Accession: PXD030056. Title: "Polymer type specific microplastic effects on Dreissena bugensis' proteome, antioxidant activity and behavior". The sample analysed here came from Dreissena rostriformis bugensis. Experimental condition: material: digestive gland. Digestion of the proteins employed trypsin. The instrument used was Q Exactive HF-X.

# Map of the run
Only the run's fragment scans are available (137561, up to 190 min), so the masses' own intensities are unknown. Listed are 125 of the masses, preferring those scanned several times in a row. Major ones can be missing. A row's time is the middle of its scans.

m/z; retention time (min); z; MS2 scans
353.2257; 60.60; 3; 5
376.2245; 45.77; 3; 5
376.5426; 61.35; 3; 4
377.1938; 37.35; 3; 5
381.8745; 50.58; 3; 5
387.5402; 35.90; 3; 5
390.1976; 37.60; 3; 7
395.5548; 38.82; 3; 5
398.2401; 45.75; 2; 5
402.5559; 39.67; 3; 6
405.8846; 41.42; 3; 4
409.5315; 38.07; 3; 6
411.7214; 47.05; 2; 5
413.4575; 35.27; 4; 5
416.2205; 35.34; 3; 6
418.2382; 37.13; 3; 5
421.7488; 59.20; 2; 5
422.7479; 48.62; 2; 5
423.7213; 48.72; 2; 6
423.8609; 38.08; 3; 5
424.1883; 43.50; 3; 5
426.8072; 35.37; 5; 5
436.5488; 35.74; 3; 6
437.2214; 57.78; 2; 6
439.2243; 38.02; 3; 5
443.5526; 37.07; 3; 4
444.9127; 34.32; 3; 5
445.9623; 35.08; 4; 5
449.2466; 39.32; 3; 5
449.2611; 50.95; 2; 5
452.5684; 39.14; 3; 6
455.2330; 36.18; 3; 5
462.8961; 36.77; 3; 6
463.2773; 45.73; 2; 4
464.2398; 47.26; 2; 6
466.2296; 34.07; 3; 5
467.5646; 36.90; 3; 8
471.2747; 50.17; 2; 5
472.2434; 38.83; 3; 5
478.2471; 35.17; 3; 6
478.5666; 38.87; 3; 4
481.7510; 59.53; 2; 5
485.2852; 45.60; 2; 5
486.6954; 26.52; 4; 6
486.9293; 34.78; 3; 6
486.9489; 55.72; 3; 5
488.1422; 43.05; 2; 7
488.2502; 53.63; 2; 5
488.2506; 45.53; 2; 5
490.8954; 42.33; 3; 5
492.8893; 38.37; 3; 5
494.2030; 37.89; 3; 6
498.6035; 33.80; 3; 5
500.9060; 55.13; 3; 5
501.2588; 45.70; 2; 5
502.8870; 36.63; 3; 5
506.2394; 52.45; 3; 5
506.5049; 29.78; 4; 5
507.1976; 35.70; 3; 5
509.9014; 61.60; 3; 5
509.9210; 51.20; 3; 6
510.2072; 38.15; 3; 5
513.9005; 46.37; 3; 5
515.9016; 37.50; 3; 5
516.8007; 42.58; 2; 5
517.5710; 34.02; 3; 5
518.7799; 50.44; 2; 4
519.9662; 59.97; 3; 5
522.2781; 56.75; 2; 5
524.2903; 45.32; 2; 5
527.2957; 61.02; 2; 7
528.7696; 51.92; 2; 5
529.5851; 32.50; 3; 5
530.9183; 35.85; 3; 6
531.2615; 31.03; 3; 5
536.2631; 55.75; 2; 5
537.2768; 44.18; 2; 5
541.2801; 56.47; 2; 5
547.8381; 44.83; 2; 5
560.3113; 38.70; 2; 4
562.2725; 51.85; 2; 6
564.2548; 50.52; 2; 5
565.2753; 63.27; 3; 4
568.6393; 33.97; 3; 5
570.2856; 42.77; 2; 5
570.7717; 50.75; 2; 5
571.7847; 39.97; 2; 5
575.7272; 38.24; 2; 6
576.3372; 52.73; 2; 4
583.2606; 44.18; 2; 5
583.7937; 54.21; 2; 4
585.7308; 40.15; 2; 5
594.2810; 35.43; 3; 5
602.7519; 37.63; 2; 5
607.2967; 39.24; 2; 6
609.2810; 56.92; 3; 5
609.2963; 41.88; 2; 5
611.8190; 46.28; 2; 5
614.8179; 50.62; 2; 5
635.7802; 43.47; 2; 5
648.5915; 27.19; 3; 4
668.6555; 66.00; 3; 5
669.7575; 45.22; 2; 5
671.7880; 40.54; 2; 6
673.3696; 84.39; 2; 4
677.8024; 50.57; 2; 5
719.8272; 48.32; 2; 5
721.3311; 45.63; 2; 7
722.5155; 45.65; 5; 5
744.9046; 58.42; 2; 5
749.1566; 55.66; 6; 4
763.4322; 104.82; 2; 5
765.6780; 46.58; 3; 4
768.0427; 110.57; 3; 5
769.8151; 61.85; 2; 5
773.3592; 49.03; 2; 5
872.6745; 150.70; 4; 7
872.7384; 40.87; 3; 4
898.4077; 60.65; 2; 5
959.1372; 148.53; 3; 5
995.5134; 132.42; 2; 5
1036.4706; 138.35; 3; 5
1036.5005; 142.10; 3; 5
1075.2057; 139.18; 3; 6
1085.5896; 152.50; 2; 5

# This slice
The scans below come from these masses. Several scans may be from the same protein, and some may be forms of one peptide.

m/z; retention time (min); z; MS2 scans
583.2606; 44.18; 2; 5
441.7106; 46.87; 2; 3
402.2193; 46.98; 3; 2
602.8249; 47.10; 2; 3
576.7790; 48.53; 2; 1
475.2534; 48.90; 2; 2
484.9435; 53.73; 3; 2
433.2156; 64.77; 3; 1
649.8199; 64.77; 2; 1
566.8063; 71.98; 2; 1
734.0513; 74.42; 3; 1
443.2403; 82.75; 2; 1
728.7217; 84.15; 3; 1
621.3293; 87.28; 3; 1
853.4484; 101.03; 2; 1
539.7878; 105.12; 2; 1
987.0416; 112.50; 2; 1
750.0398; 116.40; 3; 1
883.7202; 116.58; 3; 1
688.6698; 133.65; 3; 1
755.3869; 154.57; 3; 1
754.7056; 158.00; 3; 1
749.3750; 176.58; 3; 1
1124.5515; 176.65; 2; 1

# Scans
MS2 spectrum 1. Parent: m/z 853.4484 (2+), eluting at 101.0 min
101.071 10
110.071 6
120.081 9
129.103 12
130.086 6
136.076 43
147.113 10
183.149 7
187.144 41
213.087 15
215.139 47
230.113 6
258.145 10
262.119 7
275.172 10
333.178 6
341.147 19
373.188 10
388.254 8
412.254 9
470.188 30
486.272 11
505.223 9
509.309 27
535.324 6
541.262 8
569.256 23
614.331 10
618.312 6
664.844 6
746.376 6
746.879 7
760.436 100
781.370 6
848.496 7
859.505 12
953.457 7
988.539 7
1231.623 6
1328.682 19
Putative peptide: unidentified

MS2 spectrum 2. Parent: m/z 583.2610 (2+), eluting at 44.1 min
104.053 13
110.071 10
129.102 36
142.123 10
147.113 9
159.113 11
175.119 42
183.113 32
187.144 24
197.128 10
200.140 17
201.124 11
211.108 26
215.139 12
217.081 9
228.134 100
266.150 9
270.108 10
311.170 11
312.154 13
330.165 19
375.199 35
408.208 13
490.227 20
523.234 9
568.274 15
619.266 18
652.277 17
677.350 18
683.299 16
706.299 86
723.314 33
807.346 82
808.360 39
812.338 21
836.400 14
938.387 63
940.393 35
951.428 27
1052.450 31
Putative peptide: LNMTSEDAER
How sure: firm
Close rivals: none in contention
Matched peaks: 104.053 [imm M] | 175.119 [y1] | 200.140 [a2] | 211.108 [b2-NH3] | 217.081 [internal-SE] | 228.134 [b2] | 375.199 [y3] | 490.227 [y4] | 619.266 [y5] | 706.299 [y6] | 807.346 [y7] | 938.387 [y8]

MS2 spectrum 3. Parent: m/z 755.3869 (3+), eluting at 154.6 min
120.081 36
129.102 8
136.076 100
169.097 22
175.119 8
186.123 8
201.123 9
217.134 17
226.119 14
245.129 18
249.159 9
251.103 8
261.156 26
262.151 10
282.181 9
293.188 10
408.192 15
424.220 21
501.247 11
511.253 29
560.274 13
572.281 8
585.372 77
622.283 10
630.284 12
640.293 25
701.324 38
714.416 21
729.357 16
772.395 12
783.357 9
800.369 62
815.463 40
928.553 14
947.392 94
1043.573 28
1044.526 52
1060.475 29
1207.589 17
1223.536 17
Putative peptide: YDPALTFAENVDLTEPILSR
How sure: good
Close rivals: none in contention
Matched peaks: 120.081 [imm F] | 136.076 [imm Y] | 175.119 [y1] | 251.103 [a2] | 262.151 [y2] | 282.181 [internal-PAL] | 293.188 [y5(2+)] | 560.274 [b5] | 585.372 [y5] | 714.416 [y6] | 815.463 [y7] | 928.553 [y8] | 1043.573 [y9]

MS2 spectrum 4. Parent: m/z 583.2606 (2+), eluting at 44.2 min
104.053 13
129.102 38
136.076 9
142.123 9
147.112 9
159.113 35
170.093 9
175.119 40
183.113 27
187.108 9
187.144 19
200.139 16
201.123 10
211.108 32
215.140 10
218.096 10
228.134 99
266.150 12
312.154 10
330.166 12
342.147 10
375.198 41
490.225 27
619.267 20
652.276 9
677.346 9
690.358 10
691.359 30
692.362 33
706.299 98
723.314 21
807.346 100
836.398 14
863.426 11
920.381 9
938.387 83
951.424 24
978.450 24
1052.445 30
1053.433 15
Same precursor as scan 2 and at about the same time. Recurring here: scan 2's b2, y1, y3, y4, y5, y6, y7 and y8.
Putative peptide: LNMTSEDAER
How sure: firm
Close rivals: none in contention
Matched peaks: 104.053 [imm M] | 175.119 [y1] | 200.139 [a2] | 211.108 [b2-NH3] | 228.134 [b2] | 342.147 [b3-NH3] | 375.198 [y3] | 490.225 [y4] | 619.267 [y5] | 706.299 [y6] | 807.346 [y7] | 920.381 [y8-H2O] | 938.387 [y8]

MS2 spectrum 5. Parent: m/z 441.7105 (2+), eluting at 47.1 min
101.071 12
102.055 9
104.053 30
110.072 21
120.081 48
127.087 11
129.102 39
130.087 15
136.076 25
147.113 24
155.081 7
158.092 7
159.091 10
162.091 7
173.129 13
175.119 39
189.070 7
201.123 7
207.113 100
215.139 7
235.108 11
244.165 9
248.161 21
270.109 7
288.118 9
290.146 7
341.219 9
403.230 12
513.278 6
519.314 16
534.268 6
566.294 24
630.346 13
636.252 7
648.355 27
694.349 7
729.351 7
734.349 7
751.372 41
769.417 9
Putative peptide: MGQYLDR
How sure: firm
Close rivals: none in contention
Matched peaks: 101.071 [imm Q] | 104.053 [imm M] | 136.076 [imm Y] | 158.092 [y1-NH3] | 175.119 [y1] | 189.070 [b2] | 290.146 [y2] | 403.230 [y3] | 566.294 [y4] | 694.349 [y5] | 734.349 [y6-NH3] | 751.372 [y6]

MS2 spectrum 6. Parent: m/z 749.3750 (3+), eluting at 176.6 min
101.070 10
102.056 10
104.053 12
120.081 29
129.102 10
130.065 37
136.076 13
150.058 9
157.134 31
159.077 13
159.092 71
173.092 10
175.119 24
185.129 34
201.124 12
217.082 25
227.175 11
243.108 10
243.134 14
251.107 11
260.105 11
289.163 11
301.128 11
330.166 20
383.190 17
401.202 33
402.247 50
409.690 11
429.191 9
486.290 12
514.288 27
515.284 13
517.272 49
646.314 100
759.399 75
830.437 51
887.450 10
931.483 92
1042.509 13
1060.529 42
Putative peptide: LASEILMQNWETALEDLNR
How sure: firm
Close rivals: none in contention
Matched peaks: 101.070 [imm Q] | 102.056 [imm E] | 104.053 [imm M] | 157.134 [a2] | 159.077 [internal-AS] | 159.092 [imm W] | 173.092 [internal-TA] | 175.119 [y1] | 185.129 [b2] | 217.082 [internal-SE] | 227.175 [internal-IL] | 243.108 [internal-QN] | 243.134 [internal-EI] | 260.105 [internal-MQ] | 289.163 [y2] | 301.128 [internal-NW] | 330.166 [internal-SEI] | 383.190 [b4-H2O] | 401.202 [b4] | 402.247 [y3] | 429.191 [internal-QNW] | 486.290 [a5] | 514.288 [b5] | 517.272 [y4] | 646.314 [y5] | 759.399 [y6] | 830.437 [y7] | 931.483 [y8] | 1042.509 [y9-H2O] | 1060.529 [y9]

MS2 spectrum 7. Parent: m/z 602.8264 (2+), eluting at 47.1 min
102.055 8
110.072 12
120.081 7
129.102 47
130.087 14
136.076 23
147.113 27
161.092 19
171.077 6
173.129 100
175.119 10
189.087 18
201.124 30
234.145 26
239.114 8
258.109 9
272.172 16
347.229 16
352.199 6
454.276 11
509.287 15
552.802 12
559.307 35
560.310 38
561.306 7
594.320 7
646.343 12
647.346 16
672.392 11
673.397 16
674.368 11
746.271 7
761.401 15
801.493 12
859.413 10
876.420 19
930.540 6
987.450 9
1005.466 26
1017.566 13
Putative peptide: TSSEKIPDLSK
How sure: firm
Close rivals: none in contention
Matched peaks: 102.055 [imm E] | 129.102 [y1-H2O] | 130.087 [y1-NH3] | 147.113 [y1] | 161.092 [a2] | 171.077 [b2-H2O] | 189.087 [b2] | 234.145 [y2] | 258.109 [b3-H2O] | 347.229 [y3] | 559.307 [y5] | 646.343 [b6] | 672.392 [y6]

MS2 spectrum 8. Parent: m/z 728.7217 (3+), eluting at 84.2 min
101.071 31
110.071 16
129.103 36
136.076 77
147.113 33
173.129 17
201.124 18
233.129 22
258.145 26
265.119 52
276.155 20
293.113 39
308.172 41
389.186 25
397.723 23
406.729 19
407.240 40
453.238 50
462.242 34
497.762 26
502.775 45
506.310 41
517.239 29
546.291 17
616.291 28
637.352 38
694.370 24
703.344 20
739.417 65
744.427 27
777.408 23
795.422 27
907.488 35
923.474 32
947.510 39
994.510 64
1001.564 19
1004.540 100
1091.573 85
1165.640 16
Putative peptide: LGHVVMGTQAVSPYQQVIEK
How sure: firm
Close rivals: none in contention
Matched peaks: 101.071 [imm Q] | 110.071 [imm H] | 129.103 [y1-H2O] | 136.076 [imm Y] | 147.113 [y1] | 258.145 [y2-H2O] | 276.155 [y2] | 308.172 [b3] | 389.186 [internal-VMGT] | 407.240 [b4] | 453.238 [b9-H2O(2+)] | 462.242 [b9(2+)] | 497.762 [b10(2+)] | 502.775 [y8(2+)] | 506.310 [b5] | 517.239 [internal-PYQQ] | 546.291 [y9(2+)] | 637.352 [b6] | 694.370 [b7] | 744.427 [y6] | 777.408 [b8-H2O] | 795.422 [b8] | 907.488 [y7] | 923.474 [b9] | 994.510 [b10] | 1004.540 [y8] | 1091.573 [y9]

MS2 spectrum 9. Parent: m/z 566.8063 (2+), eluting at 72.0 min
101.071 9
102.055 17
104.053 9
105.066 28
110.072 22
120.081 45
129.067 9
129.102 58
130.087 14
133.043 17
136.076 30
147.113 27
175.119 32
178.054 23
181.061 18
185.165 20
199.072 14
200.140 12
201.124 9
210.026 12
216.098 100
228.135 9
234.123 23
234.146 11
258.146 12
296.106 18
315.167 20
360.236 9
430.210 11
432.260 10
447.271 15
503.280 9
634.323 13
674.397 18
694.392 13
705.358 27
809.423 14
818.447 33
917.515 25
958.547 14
Putative peptide: SQVLAMNIEK
How sure: firm
Close rivals: none in contention
Matched peaks: 101.071 [imm Q] | 102.055 [imm E] | 104.053 [imm M] | 129.102 [y1-H2O] | 130.087 [y1-NH3] | 147.113 [y1] | 199.072 [b2-NH3] | 216.098 [b2] | 258.146 [y2-H2O] | 315.167 [b3] | 430.210 [internal-LAMN] | 503.280 [y4] | 634.323 [y5] | 705.358 [y6] | 818.447 [y7] | 917.515 [y8]

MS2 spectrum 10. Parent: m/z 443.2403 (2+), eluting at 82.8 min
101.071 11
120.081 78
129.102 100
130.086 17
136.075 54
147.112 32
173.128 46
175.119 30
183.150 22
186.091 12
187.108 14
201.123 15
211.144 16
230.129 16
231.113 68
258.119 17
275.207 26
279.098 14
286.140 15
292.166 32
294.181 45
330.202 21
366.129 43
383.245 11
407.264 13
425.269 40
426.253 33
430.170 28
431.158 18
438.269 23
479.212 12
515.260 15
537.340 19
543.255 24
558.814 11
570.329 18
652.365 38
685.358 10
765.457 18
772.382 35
Putative peptide: LSDYLFK
How sure: firm
Close rivals: none in contention
Matched peaks: 120.081 [imm F] | 129.102 [y1-H2O] | 130.086 [y1-NH3] | 136.075 [imm Y] | 147.112 [y1] | 173.128 [a2] | 201.123 [b2] | 294.181 [y2] | 366.129 [internal-SDY] | 407.264 [y3] | 479.212 [b4] | 570.329 [y4] | 685.358 [y5] | 772.382 [y6]

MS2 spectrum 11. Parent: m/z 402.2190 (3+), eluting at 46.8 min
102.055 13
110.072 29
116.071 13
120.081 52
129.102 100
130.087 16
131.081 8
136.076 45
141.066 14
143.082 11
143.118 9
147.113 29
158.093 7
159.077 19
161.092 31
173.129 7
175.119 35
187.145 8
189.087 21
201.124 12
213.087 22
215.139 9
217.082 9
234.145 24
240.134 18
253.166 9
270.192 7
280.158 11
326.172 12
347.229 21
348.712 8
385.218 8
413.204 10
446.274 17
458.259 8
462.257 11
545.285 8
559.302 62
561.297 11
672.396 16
Same neutral mass as scan 7, at another charge and at about the same time. Recurring here: scan 7's b2, y1, y2, y3 and y6.
Putative peptide: TSSEKIPDLSK
How sure: firm
Close rivals: none in contention
Matched peaks: 102.055 [imm E] | 129.102 [y1-H2O] | 130.087 [y1-NH3] | 147.113 [y1] | 161.092 [a2] | 189.087 [b2] | 234.145 [y2] | 280.158 [y5(2+)] | 326.172 [internal-IPD] | 347.229 [y3] | 413.204 [internal-PDLS] | 458.259 [internal-SEKI] | 462.257 [y4] | 672.396 [y6]

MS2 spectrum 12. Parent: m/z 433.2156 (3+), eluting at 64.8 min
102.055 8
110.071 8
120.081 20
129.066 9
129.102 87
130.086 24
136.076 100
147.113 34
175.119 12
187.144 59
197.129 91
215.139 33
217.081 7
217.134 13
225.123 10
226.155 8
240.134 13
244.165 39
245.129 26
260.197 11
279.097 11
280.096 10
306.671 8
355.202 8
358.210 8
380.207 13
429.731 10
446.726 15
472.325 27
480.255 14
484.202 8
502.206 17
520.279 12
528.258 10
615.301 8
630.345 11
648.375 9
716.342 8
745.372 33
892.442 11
Putative peptide: ELYDEKEMLK
How sure: firm
Close rivals: none in contention
Matched peaks: 102.055 [a1] | 129.102 [y1-H2O] | 130.086 [y1-NH3] | 136.076 [imm Y] | 147.113 [y1] | 215.139 [a2] | 225.123 [b2-H2O] | 260.197 [y2] | 380.207 [y6-H2O(2+)] | 446.726 [y7(2+)] | 520.279 [y4] | 528.258 [y8(2+)] | 648.375 [y5] | 892.442 [y7]

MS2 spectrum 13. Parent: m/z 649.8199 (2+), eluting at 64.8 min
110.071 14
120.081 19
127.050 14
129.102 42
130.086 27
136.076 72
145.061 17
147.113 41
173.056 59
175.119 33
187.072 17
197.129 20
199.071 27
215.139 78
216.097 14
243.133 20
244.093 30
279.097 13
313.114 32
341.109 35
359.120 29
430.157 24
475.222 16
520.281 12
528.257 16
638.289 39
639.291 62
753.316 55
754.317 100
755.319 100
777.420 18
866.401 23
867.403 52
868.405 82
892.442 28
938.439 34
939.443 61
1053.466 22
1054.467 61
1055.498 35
Putative peptide: ELYDEKEMLK selected as M+1
How sure: firm
Close rivals: none in contention
Matched peaks: 129.102 [y1-H2O] | 130.086 [y1-NH3] | 136.076 [imm Y] | 147.113 [y1] | 215.139 [a2] | 243.133 [b2] | 520.281 [y4] | 528.257 [y8(2+)] | 777.420 [y6] | 892.442 [y7] | 1055.498 [y8]

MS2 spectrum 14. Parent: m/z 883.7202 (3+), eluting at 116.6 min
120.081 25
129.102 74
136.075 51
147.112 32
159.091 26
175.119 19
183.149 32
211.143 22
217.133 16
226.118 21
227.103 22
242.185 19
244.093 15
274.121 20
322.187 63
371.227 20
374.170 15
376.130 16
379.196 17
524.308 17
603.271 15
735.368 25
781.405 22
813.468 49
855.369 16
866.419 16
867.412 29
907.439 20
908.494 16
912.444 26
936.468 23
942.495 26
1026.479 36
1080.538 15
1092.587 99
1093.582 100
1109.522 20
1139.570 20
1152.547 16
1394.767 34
Putative peptide: AGSC[Carbamidomethyl]PEC[Carbamidomethyl]QSTGPFEINMEQTLYK selected as M+2
How sure: good
Close rivals: none in contention
Matched peaks: 120.081 [imm F] | 129.102 [y1-H2O] | 136.075 [imm Y] | 147.112 [y1] | 374.170 [internal-PFE] | 376.130 [b4] | 524.308 [y4] | 781.405 [y6] | 912.444 [y7] | 1026.479 [y8] | 1139.570 [y9]

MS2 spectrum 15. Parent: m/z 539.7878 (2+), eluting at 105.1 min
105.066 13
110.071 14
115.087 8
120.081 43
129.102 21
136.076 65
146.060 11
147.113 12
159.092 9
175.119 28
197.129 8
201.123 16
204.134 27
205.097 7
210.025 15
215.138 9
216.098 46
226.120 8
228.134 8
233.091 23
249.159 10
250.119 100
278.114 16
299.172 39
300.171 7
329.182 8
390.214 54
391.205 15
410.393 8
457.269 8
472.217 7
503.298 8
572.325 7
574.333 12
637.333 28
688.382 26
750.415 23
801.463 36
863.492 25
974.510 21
Putative peptide: NYLNALWGK
How sure: firm
Close rivals: none in contention
Matched peaks: 129.102 [y1-H2O] | 136.076 [imm Y] | 147.113 [y1] | 159.092 [imm W] | 204.134 [y2] | 228.134 [internal-LN] | 250.119 [a2] | 278.114 [b2] | 299.172 [internal-LNA] | 300.171 [internal-LW] | 390.214 [y3] | 503.298 [y4] | 574.333 [y5] | 688.382 [y6] | 801.463 [y7]

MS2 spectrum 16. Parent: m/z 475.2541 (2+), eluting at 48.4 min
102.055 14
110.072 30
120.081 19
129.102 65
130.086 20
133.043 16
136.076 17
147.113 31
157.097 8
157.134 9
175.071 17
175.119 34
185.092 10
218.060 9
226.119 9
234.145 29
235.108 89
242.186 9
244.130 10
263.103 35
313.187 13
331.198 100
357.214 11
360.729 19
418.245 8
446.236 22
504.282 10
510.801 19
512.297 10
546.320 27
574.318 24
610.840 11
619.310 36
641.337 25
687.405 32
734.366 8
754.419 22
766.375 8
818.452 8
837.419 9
Putative peptide: DFLKDPSK
How sure: firm
Close rivals: none in contention
Matched peaks: 120.081 [imm F] | 129.102 [y1-H2O] | 130.086 [y1-NH3] | 147.113 [y1] | 157.097 [internal-PS-CO] | 185.092 [internal-PS] | 234.145 [y2] | 235.108 [a2] | 242.186 [internal-LK] | 244.130 [b4-NH3(2+)] | 263.103 [b2] | 313.187 [y3-H2O] | 331.198 [y3] | 357.214 [internal-LKD] | 504.282 [b4] | 574.318 [y5] | 619.310 [b5] | 687.405 [y6]

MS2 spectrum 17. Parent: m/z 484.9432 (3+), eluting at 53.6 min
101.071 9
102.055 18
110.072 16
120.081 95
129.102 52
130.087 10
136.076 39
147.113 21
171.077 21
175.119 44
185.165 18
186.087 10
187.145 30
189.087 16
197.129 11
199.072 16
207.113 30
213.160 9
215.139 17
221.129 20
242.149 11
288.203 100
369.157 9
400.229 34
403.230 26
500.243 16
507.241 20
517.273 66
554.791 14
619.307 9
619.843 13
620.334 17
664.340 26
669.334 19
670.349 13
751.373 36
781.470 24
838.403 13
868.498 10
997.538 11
Putative peptide: ITLQESPGKVPAGR
How sure: good
Close rivals: none in contention
Matched peaks: 101.071 [imm Q] | 102.055 [imm E] | 175.119 [y1] | 187.145 [a2] | 197.129 [b2-H2O] | 215.139 [b2] | 400.229 [y4] | 554.791 [y11-NH3(2+)] | 619.843 [y12(2+)] | 781.470 [y8] | 868.498 [y9] | 997.538 [y10]

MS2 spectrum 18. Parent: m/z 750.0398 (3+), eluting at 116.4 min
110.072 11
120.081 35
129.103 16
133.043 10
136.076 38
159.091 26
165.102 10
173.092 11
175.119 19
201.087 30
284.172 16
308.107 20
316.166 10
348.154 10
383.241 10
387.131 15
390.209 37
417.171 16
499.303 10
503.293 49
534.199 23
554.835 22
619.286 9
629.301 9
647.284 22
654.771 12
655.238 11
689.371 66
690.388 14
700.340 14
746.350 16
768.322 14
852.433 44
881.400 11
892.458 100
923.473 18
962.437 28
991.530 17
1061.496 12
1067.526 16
Putative peptide: GKLDLLSNTNMVDFAMDVHK
How sure: good
Close rivals: none in contention
Matched peaks: 110.072 [imm H] | 120.081 [imm F] | 129.103 [y1-H2O] | 284.172 [y2] | 383.241 [y3] | 629.301 [y5] | 700.340 [y6] | 962.437 [y8] | 1061.496 [y9]
Probably co-isolated: C[Carbamidomethyl]GGWGHLLGDEGSAYWISQR (3+), giving 175.119 [y1] | 390.209 [y3] | 503.293 [y4] | 655.238 [b6] | 689.371 [y5] | 768.322 [b7] | 852.433 [y6] | 881.400 [b8] | 923.473 [y7] | 1067.526 [y9]

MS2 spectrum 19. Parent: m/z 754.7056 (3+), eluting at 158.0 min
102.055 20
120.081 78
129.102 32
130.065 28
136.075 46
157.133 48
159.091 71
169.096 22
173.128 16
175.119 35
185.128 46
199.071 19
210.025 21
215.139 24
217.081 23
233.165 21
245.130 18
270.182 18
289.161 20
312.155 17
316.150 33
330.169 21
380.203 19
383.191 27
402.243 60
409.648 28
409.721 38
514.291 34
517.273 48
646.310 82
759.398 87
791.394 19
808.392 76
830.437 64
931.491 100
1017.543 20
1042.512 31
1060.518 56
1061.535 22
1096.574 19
Against scan 6, the neutral mass is about 15.99 Da heavier. The peaks in common include that scan's y2, y3, y4, y5, y6, y7, y8 and y9.
Putative peptide: LASEILM[Oxidation]QNWETALEDLNR
How sure: firm
Close rivals: none in contention
Matched peaks: 102.055 [imm E] | 157.133 [a2] | 159.091 [imm W] | 175.119 [y1] | 185.128 [b2] | 199.071 [internal-SE-H2O] | 217.081 [internal-SE] | 289.161 [y2] | 380.203 [y6(2+)] | 383.191 [b4-H2O] | 402.243 [y3] | 514.291 [b5] | 517.273 [y4] | 646.310 [y5] | 759.398 [y6] | 830.437 [y7] | 931.491 [y8] | 1042.512 [y9-H2O] | 1060.518 [y9]

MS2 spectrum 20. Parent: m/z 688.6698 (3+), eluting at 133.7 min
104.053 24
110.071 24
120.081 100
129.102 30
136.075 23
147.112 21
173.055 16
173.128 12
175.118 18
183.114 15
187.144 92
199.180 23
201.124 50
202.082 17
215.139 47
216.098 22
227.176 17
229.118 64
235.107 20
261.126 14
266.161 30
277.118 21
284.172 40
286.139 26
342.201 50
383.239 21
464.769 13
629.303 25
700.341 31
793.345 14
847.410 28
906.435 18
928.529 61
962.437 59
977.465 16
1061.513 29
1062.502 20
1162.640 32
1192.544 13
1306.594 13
Putative peptide: LDLLSNTNMVDFAMDVHK selected as M+1
How sure: firm
Close rivals: none in contention
Matched peaks: 104.053 [imm M] | 110.071 [imm H] | 120.081 [imm F] | 129.102 [y1-H2O] | 147.112 [y1] | 199.180 [internal-LL-CO] | 201.124 [a2] | 202.082 [internal-SN] | 216.098 [internal-NT] | 227.176 [internal-LL] | 229.118 [b2] | 266.161 [y2-H2O] | 284.172 [y2] | 342.201 [b3] | 383.239 [y3] | 629.303 [y5] | 700.341 [y6] | 847.410 [y7] | 962.437 [y8] | 1061.513 [y9] | 1192.544 [y10] | 1306.594 [y11]

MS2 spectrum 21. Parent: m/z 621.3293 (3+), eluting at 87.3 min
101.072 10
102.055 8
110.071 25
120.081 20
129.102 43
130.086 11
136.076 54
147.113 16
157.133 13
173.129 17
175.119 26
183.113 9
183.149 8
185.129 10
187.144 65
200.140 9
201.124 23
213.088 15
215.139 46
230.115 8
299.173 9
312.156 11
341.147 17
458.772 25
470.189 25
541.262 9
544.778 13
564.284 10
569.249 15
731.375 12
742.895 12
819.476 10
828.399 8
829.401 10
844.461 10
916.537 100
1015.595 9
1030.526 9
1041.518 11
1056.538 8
Putative peptide: TLYPDQEVPGGFIQK[Methyl]R
How sure: speculative
Close rivals: none in contention
Matched peaks: 101.072 [imm Q] | 102.055 [imm E] | 120.081 [imm F] | 136.076 [imm Y] | 175.119 [y1] | 187.144 [a2] | 213.088 [internal-PD] | 215.139 [b2] | 341.147 [internal-PDQ] | 458.772 [y8(2+)] | 470.189 [internal-PDQE] | 742.895 [y13(2+)] | 819.476 [y7] | 916.537 [y8] | 1015.595 [y9]

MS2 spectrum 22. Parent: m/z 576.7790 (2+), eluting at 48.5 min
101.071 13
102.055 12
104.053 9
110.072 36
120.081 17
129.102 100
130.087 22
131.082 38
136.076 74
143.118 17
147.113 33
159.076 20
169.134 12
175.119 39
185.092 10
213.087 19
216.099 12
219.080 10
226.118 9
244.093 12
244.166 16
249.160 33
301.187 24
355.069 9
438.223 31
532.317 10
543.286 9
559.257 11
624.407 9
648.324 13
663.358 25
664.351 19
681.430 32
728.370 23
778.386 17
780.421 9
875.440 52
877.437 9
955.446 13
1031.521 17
Putative peptide: NEEALQYASK
How sure: tentative
Close rivals: none in contention
Matched peaks: 101.071 [imm Q] | 102.055 [imm E] | 129.102 [y1-H2O] | 130.087 [y1-NH3] | 136.076 [imm Y] | 147.113 [y1] | 216.099 [a2] | 244.093 [b2] | 780.421 [y7]

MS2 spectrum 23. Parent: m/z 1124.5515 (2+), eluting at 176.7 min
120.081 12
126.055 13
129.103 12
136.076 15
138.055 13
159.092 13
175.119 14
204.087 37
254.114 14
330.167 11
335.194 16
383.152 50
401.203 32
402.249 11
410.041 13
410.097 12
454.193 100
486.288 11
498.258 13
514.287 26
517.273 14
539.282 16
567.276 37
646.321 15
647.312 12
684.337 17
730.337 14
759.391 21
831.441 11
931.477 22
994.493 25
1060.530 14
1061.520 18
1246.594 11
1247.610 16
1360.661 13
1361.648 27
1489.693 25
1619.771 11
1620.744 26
Putative peptide: LASEILMQN[Deamidated]WETALEDLNR selected as M+1
How sure: tentative
Close rivals: LASEILMQ[Deamidated]NWETALEDLNR selected as M+1 (speculative)
Matched peaks, assuming the first: 159.092 [imm W] | 175.119 [y1] | 330.167 [internal-SEI] | 401.203 [b4] | 402.249 [y3] | 514.287 [b5] | 517.273 [y4] | 646.321 [y5] | 759.391 [y6] | 931.477 [y8] | 1060.530 [y9] | 1246.594 [y10] | 1361.648 [y11] | 1489.693 [y12] | 1620.744 [y13]

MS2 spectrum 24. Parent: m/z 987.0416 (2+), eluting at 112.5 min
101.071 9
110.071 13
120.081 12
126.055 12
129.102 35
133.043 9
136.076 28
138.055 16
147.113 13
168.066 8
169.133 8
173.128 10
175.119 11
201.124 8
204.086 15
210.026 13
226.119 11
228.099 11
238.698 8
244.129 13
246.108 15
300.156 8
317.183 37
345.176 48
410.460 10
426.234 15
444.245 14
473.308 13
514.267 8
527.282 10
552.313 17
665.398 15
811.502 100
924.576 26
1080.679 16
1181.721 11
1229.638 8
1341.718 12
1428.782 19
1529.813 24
Putative peptide: TSGVVTSC[Carbamidomethyl]TGVLPQLNVIK
How sure: firm
Close rivals: none in contention
Matched peaks: 101.071 [imm Q] | 129.102 [y1-H2O] | 133.043 [imm C(cam)] | 147.113 [y1] | 173.128 [internal-VT-CO] | 201.124 [internal-VT] | 226.119 [internal-PQ] | 228.099 [b3-H2O] | 244.129 [internal-SGV] | 246.108 [b3] | 317.183 [a4] | 345.176 [b4] | 426.234 [b5-H2O] | 444.245 [b5] | 473.308 [y4] | 527.282 [b6-H2O] | 552.313 [internal-PQLNV] | 665.398 [internal-PQLNVI] | 811.502 [y7] | 924.576 [y8] | 1080.679 [y10] | 1181.721 [y11] | 1428.782 [y13]

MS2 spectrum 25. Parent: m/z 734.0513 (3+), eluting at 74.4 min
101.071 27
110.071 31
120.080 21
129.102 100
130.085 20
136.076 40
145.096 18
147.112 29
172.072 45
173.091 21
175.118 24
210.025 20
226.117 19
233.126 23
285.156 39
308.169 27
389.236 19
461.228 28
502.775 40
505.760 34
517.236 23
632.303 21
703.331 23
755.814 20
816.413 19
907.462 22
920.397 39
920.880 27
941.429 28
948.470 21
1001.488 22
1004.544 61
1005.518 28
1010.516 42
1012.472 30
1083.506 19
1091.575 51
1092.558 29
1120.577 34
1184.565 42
Against scan 8, the neutral mass is about 15.99 Da heavier. Shared peaks include scan 8's b3, y1, y8, y8(2+) and y9. Moved by the same mass, divided by the ion's charge: that scan's b10 to 1010.516, b10(2+) to 505.760.
Putative peptide: LGHVVM[Oxidation]GTQAVSPYQQVIEK
How sure: good
Close rivals: none in contention
Matched peaks: 101.071 [imm Q] | 110.071 [imm H] | 129.102 [y1-H2O] | 130.085 [y1-NH3] | 136.076 [imm Y] | 147.112 [y1] | 308.169 [b3] | 389.236 [y3] | 461.228 [b9-H2O(2+)] | 502.775 [y8(2+)] | 505.760 [b10(2+)] | 1004.544 [y8] | 1010.516 [b10] | 1091.575 [y9] | 1092.558 [b11-NH3]

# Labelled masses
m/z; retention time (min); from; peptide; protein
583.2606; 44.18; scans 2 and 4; LNMTSEDAER; Eukaryotic translation initiation factor 3 subunit E (A0A9D4EAE0)
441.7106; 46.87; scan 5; MGQYLDR; Eukaryotic translation initiation factor 3 subunit E (A0A9D4EAE0)
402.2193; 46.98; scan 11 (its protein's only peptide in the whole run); TSSEKIPDLSK; Uncharacterized protein (A0A9D4J852) (rests on one peptide)
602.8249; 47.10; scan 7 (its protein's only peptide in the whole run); TSSEKIPDLSK; Uncharacterized protein (A0A9D4J852) (rests on one peptide)
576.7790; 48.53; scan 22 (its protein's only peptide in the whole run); NEEALQYASK (uncertain); G-protein-signaling modulator 2 (A0A9D4F5Z4), if the peptide is right (rests on one peptide)
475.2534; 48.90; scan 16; DFLKDPSK; Large ribosomal subunit protein uL10 (A0A9D4HA91)
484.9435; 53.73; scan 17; ITLQESPGKVPAGR; DNA replication licensing factor MCM2 (A0A9D4JQ64)
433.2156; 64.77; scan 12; ELYDEKEMLK; Eukaryotic translation initiation factor 3 subunit E (A0A9D4EAE0)
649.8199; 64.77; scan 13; ELYDEKEMLK selected as M+1; Eukaryotic translation initiation factor 3 subunit E (A0A9D4EAE0)
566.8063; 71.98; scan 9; SQVLAMNIEK; Eukaryotic translation initiation factor 3 subunit E (A0A9D4EAE0)
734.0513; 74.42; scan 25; LGHVVM[Oxidation]GTQAVSPYQQVIEK; Eukaryotic translation initiation factor 3 subunit E (A0A9D4EAE0)
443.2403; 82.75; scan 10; LSDYLFK; Eukaryotic translation initiation factor 3 subunit E (A0A9D4EAE0)
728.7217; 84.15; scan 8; LGHVVMGTQAVSPYQQVIEK; Eukaryotic translation initiation factor 3 subunit E (A0A9D4EAE0)
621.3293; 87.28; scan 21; TLYPDQEVPGGFIQK[Methyl]R (only a guess); Eukaryotic translation initiation factor 3 subunit E (A0A9D4EAE0), if the peptide is right
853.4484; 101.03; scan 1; unlabelled; -
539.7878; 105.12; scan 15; NYLNALWGK; Eukaryotic translation initiation factor 3 subunit E (A0A9D4EAE0)
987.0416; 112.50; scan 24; TSGVVTSC[Carbamidomethyl]TGVLPQLNVIK; DNA replication licensing factor MCM2 (A0A9D4JQ64)
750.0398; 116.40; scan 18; GKLDLLSNTNMVDFAMDVHK; Eukaryotic translation initiation factor 3 subunit E (A0A9D4EAE0)
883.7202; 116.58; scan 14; AGSC[Carbamidomethyl]PEC[Carbamidomethyl]QSTGPFEINMEQTLYK selected as M+2; DNA replication licensing factor MCM2 (A0A9D4JQ64)
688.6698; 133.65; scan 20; LDLLSNTNMVDFAMDVHK selected as M+1; Eukaryotic translation initiation factor 3 subunit E (A0A9D4EAE0)
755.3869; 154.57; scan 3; YDPALTFAENVDLTEPILSR; DNA replication licensing factor MCM2 (A0A9D4JQ64)
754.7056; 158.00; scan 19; LASEILM[Oxidation]QNWETALEDLNR; Eukaryotic translation initiation factor 3 subunit E (A0A9D4EAE0)
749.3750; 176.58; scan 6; LASEILMQNWETALEDLNR; Eukaryotic translation initiation factor 3 subunit E (A0A9D4EAE0)
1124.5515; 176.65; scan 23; LASEILMQN[Deamidated]WETALEDLNR selected as M+1 (uncertain); Eukaryotic translation initiation factor 3 subunit E (A0A9D4EAE0)

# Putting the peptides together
- Scans 2, 4, 5, 6, 8, 9, 10, 12, 13, 15, 18, 19, 20, 23 and 25: 10 peptides of Eukaryotic translation initiation factor 3 subunit E (DPMN_177098, A0A9D4EAE0, Dreissena polymorpha). These scans cover residues 10-16, 30-59, 114-120, 165-192, 359-368, 387-406 and 414-423 of its 439 residues. Scan 21 may belong here too.
- Scans 3, 14, 17 and 24: 4 peptides of DNA replication licensing factor MCM2 (DPMN_122191, A0A9D4JQ64, Dreissena polymorpha). These scans cover residues 142-160, 183-205, 210-223 and 471-490 of its 542 residues.